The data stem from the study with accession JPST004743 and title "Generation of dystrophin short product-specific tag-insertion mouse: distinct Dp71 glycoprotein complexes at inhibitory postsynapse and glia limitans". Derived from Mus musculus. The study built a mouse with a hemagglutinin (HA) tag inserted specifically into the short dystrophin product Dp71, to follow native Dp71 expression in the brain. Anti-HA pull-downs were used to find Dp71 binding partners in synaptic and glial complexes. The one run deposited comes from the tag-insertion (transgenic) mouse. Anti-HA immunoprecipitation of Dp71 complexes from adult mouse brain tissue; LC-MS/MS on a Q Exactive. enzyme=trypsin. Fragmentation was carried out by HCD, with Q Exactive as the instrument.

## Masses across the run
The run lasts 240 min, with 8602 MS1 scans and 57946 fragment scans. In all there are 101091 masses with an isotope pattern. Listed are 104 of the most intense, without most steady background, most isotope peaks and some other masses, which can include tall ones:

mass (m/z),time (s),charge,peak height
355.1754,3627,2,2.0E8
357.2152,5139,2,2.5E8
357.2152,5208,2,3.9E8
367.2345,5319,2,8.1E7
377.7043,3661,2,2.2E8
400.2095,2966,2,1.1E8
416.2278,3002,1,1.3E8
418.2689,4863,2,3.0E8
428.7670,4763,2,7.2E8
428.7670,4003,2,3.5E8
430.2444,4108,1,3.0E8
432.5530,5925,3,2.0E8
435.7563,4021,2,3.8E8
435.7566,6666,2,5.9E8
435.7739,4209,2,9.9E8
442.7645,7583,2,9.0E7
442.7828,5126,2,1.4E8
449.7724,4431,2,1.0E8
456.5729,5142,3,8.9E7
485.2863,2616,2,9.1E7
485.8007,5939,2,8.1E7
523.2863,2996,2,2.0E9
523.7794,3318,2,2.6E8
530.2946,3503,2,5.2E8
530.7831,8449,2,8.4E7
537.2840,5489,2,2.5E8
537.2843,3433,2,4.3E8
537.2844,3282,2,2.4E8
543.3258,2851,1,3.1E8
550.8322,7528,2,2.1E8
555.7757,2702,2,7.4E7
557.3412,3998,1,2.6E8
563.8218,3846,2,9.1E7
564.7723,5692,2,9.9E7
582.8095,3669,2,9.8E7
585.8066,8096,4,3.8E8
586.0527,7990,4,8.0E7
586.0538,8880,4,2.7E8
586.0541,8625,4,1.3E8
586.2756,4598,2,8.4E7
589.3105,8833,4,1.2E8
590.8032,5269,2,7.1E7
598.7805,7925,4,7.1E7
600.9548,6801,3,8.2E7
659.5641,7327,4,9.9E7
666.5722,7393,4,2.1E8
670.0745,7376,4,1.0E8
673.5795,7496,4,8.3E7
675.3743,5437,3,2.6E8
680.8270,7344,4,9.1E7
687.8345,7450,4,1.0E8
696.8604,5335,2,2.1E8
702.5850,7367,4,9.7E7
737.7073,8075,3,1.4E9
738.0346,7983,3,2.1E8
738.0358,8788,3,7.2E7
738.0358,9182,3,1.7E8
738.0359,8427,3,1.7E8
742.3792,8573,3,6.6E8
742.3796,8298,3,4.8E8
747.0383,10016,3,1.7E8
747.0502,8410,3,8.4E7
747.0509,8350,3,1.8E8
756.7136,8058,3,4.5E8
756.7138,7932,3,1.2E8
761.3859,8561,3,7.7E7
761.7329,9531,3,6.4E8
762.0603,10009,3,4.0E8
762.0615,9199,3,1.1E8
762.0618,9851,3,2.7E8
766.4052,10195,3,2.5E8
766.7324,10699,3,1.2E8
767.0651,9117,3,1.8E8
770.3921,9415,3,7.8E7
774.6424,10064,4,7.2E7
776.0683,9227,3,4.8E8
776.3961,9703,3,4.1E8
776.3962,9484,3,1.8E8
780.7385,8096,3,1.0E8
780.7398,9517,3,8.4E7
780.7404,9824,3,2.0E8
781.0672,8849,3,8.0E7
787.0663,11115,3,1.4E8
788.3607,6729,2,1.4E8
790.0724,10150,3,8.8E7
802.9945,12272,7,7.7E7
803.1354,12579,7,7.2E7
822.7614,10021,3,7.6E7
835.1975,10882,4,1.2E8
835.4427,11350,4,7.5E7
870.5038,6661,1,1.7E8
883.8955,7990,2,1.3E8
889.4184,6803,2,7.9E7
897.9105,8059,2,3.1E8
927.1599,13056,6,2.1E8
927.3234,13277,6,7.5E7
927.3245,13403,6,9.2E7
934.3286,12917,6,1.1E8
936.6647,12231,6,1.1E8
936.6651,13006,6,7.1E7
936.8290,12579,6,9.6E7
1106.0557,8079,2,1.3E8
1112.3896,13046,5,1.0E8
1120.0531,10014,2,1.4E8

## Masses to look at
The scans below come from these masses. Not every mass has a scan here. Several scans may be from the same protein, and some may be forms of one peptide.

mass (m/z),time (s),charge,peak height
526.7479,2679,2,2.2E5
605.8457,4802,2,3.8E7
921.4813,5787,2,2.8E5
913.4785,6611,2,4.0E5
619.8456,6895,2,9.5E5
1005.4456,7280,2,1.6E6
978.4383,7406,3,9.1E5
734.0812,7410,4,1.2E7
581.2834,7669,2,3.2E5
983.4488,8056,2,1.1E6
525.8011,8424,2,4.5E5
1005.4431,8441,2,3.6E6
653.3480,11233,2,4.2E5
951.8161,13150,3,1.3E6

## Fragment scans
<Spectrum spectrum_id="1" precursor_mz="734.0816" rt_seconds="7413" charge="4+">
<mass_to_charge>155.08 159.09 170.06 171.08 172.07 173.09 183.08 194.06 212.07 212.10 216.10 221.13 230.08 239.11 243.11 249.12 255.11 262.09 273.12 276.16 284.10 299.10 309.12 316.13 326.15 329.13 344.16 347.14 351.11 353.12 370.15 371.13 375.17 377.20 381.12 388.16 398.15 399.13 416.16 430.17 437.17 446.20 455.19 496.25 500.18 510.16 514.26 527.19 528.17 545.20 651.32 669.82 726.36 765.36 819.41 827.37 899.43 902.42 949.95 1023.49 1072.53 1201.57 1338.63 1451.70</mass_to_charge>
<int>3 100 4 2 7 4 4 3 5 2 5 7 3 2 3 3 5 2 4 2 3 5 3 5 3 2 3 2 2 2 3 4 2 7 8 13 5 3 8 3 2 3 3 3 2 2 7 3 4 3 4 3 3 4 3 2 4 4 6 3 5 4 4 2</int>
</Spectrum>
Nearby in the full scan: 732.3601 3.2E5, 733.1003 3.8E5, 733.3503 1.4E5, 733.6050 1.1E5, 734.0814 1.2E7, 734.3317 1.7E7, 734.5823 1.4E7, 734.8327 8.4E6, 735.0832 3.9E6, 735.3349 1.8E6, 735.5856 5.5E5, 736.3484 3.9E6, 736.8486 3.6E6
Marked peaks:
159.09 immonium W
172.07 GN internal
212.07 b2-H2O
216.10 NT internal
230.08 b2
239.11 HT internal
243.11 AGN internal
249.12 y4-NH3(2+)
262.09 TC(cam) internal
276.16 y2
316.13 WE internal
329.13 C(cam)SV-H2O internal
344.16 AGNT internal
347.14 C(cam)SV internal
377.20 y3
388.16 a3
398.15 b3-H2O
399.13 b3-NH3
416.16 b3
430.17 NWE internal
496.25 y4-H2O
514.26 y4
527.19 b4-H2O
528.17 b4-NH3
545.20 b4
651.32 y5
669.82 y11(2+)
726.36 y12(2+)
765.36 y6
819.41 y14(2+)
899.43 y15(2+)
902.42 y7
949.95 y16(2+)
1023.49 y17(2+)
1072.53 y9
1201.57 y10
1338.63 y11
1451.70 y12
Rank 1: (fo)-SNWEAGNTFTC(cam)SVLHEGLHNHHTEK
Certainty: moderate, 75%
Other contenders: S(fo)NWEAGNTFTC(cam)SVLHEGLHNHHTEK (very low, 10%)
Too few site-determining ions to place the modification firmly.

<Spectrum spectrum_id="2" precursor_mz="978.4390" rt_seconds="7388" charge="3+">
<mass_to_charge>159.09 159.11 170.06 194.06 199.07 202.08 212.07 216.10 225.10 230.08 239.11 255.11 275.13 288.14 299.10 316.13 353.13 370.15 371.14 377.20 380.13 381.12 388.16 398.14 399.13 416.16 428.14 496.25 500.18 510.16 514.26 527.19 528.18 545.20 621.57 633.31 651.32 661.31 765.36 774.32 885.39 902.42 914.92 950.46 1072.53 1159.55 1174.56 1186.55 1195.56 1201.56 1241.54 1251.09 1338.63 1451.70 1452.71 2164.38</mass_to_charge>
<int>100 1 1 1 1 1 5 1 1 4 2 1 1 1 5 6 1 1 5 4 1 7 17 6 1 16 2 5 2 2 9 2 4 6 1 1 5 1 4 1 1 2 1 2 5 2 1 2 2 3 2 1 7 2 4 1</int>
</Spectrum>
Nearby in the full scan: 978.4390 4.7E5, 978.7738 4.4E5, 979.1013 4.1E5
Marked peaks:
159.09 immonium W
202.08 a2
212.07 b2-H2O
216.10 NT internal
230.08 b2
239.11 HT internal
275.13 HH internal
288.14 WE-CO internal
316.13 WE internal
377.20 y3
388.16 a3
398.14 b3-H2O
399.13 b3-NH3
416.16 b3
496.25 y4-H2O
514.26 y4
527.19 b4-H2O
528.18 b4-NH3
545.20 b4
633.31 y5-H2O
651.32 y5
661.31 y11-NH3(2+)
765.36 y6
885.39 y7-NH3
902.42 y7
1072.53 y9
1159.55 y20(2+)
1186.55 y21-NH3(2+)
1201.56 y10
1338.63 y11
1451.70 y12
Rank 1: (fo)-SNWEAGNTFTC(cam)SVLHEGLHNHHTEK
Certainty: moderate, 80%
Other contenders: S(fo)NWEAGNTFTC(cam)SVLHEGLHNHHTEK (very low, 5%)
Too few site-determining ions to place the modification firmly.

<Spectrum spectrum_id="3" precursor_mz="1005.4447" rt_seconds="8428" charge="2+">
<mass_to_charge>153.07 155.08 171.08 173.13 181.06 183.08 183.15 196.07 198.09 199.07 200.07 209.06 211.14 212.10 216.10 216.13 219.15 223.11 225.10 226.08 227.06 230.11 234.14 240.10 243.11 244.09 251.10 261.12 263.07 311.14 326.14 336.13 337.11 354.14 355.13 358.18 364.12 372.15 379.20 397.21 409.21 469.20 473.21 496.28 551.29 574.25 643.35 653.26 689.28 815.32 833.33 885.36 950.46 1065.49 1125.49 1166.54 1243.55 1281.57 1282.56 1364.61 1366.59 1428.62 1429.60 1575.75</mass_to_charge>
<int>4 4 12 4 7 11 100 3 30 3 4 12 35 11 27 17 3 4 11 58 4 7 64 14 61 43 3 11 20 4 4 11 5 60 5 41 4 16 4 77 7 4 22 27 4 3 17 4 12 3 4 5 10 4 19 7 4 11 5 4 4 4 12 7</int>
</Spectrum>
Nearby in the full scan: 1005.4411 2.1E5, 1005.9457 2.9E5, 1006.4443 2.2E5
Marked peaks:
183.15 PI-CO internal
211.14 PI internal
212.10 TQ-H2O internal
216.10 a2
216.13 y2-H2O
223.11 SY-CO internal
226.08 b2-H2O
227.06 b2-NH3
230.11 TQ internal
234.14 y2
244.09 b2
251.10 SY internal
263.07 M(ox)D internal
311.14 YF internal
354.14 b3-H2O
355.13 b3-NH3
358.18 PIM(ox) internal
364.12 M(ox)DT internal
372.15 b3
379.20 y3-H2O
397.21 y3
469.20 b4
473.21 PIM(ox)D internal
496.28 y4
574.25 PIM(ox)DT internal
643.35 y5
689.28 PIM(ox)DTD internal
950.46 y8
1065.49 y9
1166.54 y10
1281.57 y11
1364.61 y12-CH4SO
1428.62 y12
Rank 1: (fo)-NTQPIM(ox)DTDGSYFVYSK
Certainty: high, 90%

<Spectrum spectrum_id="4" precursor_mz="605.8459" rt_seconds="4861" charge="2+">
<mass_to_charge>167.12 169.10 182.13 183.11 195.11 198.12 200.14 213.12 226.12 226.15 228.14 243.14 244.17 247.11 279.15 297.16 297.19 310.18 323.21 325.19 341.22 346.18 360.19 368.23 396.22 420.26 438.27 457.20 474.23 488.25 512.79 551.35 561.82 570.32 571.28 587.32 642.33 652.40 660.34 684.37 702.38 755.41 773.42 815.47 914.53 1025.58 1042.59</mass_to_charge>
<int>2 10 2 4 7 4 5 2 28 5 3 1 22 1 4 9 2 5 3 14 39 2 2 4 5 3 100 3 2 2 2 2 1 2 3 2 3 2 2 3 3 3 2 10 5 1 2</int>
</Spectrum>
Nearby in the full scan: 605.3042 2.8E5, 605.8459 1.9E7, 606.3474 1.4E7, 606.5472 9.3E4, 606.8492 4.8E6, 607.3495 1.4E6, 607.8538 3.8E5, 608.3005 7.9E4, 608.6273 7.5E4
Marked peaks:
167.12 PP-CO internal
169.10 b2
195.11 PP internal
198.12 PQ-CO internal
200.14 QV-CO internal
226.12 PQ internal
226.15 y2-H2O
228.14 QV internal
244.17 y2
279.15 b3-H2O
297.16 b3
323.21 y3-H2O
325.19 PQV internal
341.22 y3
368.23 a4
396.22 b4
420.26 y4-H2O
438.27 y4
488.25 PQVY internal
512.79 y9-H2O(2+)
551.35 y5
561.82 y10-NH3(2+)
570.32 y10(2+)
642.33 b6-H2O
652.40 y6
660.34 b6
702.38 PQVYTI internal
755.41 b7-H2O
773.42 b7
815.47 y7
914.53 y8
1042.59 y9
Rank 1: APQVYTIPPPK
Certainty: very high, 99%

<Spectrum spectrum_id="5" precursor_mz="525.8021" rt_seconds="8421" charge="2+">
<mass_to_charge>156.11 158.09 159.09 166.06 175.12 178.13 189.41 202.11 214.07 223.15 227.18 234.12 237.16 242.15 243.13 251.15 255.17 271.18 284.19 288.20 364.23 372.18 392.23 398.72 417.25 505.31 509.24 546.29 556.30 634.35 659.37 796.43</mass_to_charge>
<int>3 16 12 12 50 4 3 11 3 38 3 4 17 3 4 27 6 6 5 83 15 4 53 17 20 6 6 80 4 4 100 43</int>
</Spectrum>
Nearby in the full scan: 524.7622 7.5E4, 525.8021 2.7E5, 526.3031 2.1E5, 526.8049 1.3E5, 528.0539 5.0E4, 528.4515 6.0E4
Marked peaks:
158.09 y1-NH3
175.12 y1
223.15 LH-CO internal
227.18 a2
237.16 b2-H2O
243.13 IE internal
251.15 LH internal
255.17 b2
271.18 y2-NH3
288.20 y2
364.23 a3
372.18 IEE internal
392.23 b3
398.72 y6(2+)
417.25 y3
505.31 b4
509.24 HIEE internal
546.29 y4
634.35 b5
659.37 y5
796.43 y6
Rank 1: (fo)-LLHIEELR
Certainty: high, 90%

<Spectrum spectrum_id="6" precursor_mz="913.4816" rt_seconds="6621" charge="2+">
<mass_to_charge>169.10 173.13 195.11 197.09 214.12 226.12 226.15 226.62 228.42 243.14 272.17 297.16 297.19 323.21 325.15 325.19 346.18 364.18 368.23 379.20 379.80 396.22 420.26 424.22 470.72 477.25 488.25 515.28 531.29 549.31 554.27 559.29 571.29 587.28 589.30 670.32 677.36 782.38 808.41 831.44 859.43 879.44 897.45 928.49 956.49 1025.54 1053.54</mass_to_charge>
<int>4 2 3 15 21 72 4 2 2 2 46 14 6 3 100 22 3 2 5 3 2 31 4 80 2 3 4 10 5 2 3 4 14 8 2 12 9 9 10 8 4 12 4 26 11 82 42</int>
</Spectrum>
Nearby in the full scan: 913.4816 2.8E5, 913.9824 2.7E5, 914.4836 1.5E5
Marked peaks:
169.10 a2
195.11 PP internal
197.09 b2
226.12 PQ internal
226.15 PK internal
297.16 a3
323.21 PPK internal
325.15 b3
325.19 PQV internal
396.22 a4
420.26 PPPK internal
424.22 b4
477.25 y4
488.25 PQVY internal
549.31 PPPKE internal
559.29 a5
587.28 b5
589.30 PQVYT internal
670.32 b6-H2O
677.36 PPPKEQ internal
831.44 y7
928.49 y8
1025.54 y9
Rank 1: (fo)-APQVYTIPPPKEQMAK
Certainty: high, 85%

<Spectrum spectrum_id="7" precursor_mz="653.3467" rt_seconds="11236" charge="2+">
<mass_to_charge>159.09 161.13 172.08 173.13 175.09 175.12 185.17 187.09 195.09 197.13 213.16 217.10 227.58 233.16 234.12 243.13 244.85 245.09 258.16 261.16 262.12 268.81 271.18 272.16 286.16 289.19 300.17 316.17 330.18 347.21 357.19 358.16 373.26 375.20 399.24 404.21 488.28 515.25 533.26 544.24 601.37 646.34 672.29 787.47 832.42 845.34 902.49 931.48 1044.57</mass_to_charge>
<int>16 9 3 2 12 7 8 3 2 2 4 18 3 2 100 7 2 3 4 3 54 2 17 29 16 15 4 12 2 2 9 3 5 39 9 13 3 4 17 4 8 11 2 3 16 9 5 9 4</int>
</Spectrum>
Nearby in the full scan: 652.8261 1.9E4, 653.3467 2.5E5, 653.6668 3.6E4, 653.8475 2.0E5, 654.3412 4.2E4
Marked peaks: none
Rank 1: no confident match

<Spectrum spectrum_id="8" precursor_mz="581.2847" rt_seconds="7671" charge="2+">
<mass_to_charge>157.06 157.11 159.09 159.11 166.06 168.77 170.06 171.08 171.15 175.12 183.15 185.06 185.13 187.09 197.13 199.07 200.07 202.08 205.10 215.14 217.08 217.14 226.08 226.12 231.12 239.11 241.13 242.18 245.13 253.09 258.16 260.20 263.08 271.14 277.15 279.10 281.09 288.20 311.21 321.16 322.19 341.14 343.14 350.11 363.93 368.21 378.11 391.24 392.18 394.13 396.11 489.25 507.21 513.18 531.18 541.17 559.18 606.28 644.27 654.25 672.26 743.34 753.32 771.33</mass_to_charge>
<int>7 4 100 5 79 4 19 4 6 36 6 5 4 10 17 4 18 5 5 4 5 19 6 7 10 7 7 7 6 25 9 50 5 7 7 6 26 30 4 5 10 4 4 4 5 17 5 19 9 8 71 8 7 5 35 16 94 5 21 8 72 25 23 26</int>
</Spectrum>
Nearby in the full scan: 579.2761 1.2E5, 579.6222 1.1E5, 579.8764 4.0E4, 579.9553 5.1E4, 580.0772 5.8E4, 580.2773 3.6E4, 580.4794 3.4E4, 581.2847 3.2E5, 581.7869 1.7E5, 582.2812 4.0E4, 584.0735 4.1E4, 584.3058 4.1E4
Marked peaks:
166.06 b1
217.14 ML-CO internal
231.12 VM internal
242.18 y2-H2O
245.13 ML internal
253.09 a2
260.20 y2
263.08 b2-H2O
277.15 YL internal
279.10 DY internal
281.09 b2
378.11 b3-H2O
391.24 y3
392.18 DYL internal
394.13 DDY internal
396.11 b3
507.21 DDYL internal
531.18 a4
541.17 b4-H2O
559.18 b4
644.27 a5
654.25 b5-H2O
672.26 b5
743.34 a6
753.32 b6-H2O
771.33 b6
Rank 1: (fo)-HDDYLVMLK
Certainty: high, 90%

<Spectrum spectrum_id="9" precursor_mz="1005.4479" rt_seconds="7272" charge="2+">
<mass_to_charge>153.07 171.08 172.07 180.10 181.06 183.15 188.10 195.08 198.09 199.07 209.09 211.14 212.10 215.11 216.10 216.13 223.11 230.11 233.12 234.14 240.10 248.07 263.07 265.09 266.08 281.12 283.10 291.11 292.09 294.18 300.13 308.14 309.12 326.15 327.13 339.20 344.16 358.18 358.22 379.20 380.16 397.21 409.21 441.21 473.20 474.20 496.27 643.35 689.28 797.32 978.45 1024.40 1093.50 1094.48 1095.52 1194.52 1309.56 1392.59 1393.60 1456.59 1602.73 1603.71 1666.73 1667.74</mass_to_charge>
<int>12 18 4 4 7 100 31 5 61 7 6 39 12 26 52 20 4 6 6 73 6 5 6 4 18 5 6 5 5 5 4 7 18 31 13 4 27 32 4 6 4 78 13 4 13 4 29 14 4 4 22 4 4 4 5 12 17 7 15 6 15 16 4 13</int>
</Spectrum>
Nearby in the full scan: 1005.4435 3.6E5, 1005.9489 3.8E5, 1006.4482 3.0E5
The same precursor as scan 3, but 19 min earlier. A modification may sit on another residue here, which would move the fragments between the two sites. Recurring here: that scan's y2, y3, y4 and y5.
Marked peaks:
183.15 PI-CO internal
188.10 a2
198.09 b2-H2O
199.07 b2-NH3
211.14 PI internal
212.10 TQ-H2O internal
216.10 b2
216.13 y2-H2O
230.11 TQ internal
234.14 y2
263.07 M(ox)D internal
326.15 b3-H2O
327.13 b3-NH3
339.20 QPI internal
344.16 b3
358.18 PIM(ox) internal
379.20 y3-H2O
397.21 y3
441.21 b4
473.20 PIM(ox)D internal
496.27 y4
643.35 y5
689.28 PIM(ox)DTD internal
978.45 y8
1093.50 y9
1194.52 y10
1309.56 y11
1392.59 y12-CH4SO
1456.59 y12
1602.73 y14-CH4SO
1666.73 y14
Rank 1: NTQPIM(ox)DTDGS(fo)YFVYSK
Certainty: high, 85%

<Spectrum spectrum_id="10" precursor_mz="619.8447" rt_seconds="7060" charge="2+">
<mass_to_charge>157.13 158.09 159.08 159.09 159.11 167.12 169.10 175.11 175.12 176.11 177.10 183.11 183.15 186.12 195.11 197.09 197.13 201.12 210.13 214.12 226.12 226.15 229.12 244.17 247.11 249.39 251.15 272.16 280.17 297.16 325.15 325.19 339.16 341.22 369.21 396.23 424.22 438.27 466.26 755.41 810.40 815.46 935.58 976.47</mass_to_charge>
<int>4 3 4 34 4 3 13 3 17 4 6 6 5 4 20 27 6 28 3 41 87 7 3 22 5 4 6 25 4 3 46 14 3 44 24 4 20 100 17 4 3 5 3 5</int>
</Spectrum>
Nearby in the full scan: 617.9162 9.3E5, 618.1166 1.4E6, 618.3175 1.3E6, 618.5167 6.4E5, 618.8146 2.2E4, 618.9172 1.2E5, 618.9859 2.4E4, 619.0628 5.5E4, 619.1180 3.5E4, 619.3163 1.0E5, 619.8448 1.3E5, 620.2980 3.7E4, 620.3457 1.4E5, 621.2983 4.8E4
Relative to scan 4, this peptide measures about 28.00 Da heavier. The peaks in common include that scan's y2, y3, y4 and y7. Shifted by that mass: scan 4's b2 to 197.09, b3 to 325.15, b4 to 424.22.
Marked peaks:
167.12 PP-CO internal
169.10 a2
195.11 PP internal
197.09 b2
226.12 PQ internal
226.15 y2-H2O
244.17 y2
297.16 a3
325.15 b3
325.19 PQV internal
341.22 y3
396.23 a4
424.22 b4
438.27 y4
815.46 y7
Rank 1: (fo)-APQVYTIPPPK
Certainty: high, 90%

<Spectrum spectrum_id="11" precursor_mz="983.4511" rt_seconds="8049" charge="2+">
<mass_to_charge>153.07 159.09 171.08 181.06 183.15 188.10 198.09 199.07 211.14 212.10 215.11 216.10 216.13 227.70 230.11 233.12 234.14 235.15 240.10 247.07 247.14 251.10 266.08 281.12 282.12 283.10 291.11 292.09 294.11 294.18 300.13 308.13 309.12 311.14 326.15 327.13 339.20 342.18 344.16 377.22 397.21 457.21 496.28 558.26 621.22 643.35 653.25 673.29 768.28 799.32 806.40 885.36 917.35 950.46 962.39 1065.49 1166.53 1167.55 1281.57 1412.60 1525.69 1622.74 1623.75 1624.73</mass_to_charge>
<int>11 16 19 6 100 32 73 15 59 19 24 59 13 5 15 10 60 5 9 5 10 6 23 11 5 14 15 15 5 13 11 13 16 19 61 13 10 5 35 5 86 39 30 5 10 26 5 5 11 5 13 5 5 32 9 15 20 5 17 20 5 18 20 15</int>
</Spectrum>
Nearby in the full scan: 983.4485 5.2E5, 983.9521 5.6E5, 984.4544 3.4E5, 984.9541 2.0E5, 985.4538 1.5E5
Compared with scan 3, this peptide measures about 43.99 Da lighter. Recurring here: that scan's y2, y3, y4, y8, y9, y10 and y11.
Marked peaks:
183.15 PI-CO internal
188.10 a2
198.09 b2-H2O
199.07 b2-NH3
211.14 PI internal
212.10 TQ-H2O internal
216.10 b2
216.13 y2-H2O
230.11 TQ internal
234.14 y2
247.07 MD internal
247.14 FV internal
251.10 SY internal
311.14 YF internal
326.15 b3-H2O
327.13 b3-NH3
339.20 QPI internal
342.18 PIM internal
344.16 b3
397.21 y3
457.21 PIMD internal
496.28 y4
558.26 PIMDT internal
673.29 PIMDTD internal
806.40 y6
950.46 y8
1065.49 y9
1166.53 y10
1281.57 y11
1412.60 y12
1525.69 y13
1622.74 y14
1623.75 y14 M+1
Rank 1: NTQPIMDTDGSYFVYSK
Certainty: very high, 99%

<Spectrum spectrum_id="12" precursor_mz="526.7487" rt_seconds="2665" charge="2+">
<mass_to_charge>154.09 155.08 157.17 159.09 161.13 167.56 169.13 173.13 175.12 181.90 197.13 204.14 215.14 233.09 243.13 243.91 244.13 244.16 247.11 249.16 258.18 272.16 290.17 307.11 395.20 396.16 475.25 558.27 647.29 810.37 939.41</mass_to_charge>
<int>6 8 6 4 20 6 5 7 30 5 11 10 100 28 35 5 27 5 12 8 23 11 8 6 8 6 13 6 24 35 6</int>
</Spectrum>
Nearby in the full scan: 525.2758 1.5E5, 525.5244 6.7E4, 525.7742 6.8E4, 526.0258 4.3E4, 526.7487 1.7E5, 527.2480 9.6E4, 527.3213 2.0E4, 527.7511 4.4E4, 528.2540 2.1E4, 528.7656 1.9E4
Marked peaks:
215.14 a2
243.13 b2
272.16 y2-H2O
290.17 y2
475.25 y4
647.29 y6
810.37 y7
939.41 y8
Rank 1: LEYGDNAE(me)K
Certainty: low, 60%
Other contenders: LEYGDNAEK(me) (very low, 25%)
Too few site-determining ions to place the modification firmly.

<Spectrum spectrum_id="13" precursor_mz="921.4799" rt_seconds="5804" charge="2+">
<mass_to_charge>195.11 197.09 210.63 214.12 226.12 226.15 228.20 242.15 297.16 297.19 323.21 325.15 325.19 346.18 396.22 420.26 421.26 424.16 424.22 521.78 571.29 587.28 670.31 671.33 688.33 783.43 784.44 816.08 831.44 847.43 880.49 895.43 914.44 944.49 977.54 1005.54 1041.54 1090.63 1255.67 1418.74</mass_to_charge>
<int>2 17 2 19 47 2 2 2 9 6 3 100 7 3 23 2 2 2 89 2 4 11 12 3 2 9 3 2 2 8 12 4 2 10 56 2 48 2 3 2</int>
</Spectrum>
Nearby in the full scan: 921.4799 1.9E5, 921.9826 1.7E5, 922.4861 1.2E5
Compared with scan 6, the neutral mass is about 16.00 Da heavier. Recurring here: scan 6's b2, b3, b4 and b5. Shifted by that mass: scan 6's y7 to 847.43, y8 to 944.49, y9 to 1041.54.
Marked peaks:
195.11 PP internal
197.09 b2
226.12 PQ internal
226.15 PK internal
297.16 a3
323.21 PPK internal
325.15 b3
325.19 PQV internal
396.22 a4
420.26 PPPK internal
424.22 b4
587.28 b5
670.31 b6-H2O
688.33 b6
847.43 y7
880.49 y8-CH4SO
944.49 y8
977.54 y9-CH4SO
1041.54 y9
1090.63 y10-CH4SO
1255.67 y11
1418.74 y12
Rank 1: (fo)-APQVYTIPPPKEQM(ox)AK
Certainty: high, 90%

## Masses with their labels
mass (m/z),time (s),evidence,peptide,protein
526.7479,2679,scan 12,LEYGDNAE(me)K (site uncertain),RTRAF
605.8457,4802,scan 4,APQVYTIPPPK,Ighg1
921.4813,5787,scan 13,(fo)-APQVYTIPPPKEQM(ox)AK,Ighg1
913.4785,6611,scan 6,(fo)-APQVYTIPPPKEQMAK,Ighg1
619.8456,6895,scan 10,(fo)-APQVYTIPPPK,Ighg1
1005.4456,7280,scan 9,NTQPIM(ox)DTDGS(fo)YFVYSK,Ighg1 (or a close relative)
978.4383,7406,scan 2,(fo)-SNWEAGNTFTC(cam)SVLHEGLHNHHTEK (site uncertain),Ighg1
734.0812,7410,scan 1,(fo)-SNWEAGNTFTC(cam)SVLHEGLHNHHTEK (site uncertain),Ighg1
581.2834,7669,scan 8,(fo)-HDDYLVMLK,RTRAF
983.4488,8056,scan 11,NTQPIMDTDGSYFVYSK,Ighg1 (or a close relative)
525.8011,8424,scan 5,(fo)-LLHIEELR,RTRAF
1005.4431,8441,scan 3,(fo)-NTQPIM(ox)DTDGSYFVYSK,Ighg1 (or a close relative)
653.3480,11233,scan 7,unknown,-
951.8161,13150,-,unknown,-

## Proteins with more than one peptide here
- Scans 1, 2, 3, 4, 6, 9, 10, 11 and 13: 4 peptides of Ig gamma-1 chain C region, membrane-bound form (Ighg1, P01869). These scans cover residues 222-237, 270-286 and 292-316 of its 393 residues. 1 of the peptides could also come from a close relative.
- Scans 5, 8 and 12: 3 peptides of RNA transcription, translation and transport factor protein (RTRAF, Q9CQE8). These scans cover residues 90-98, 146-154 and 206-213 of its 244 residues.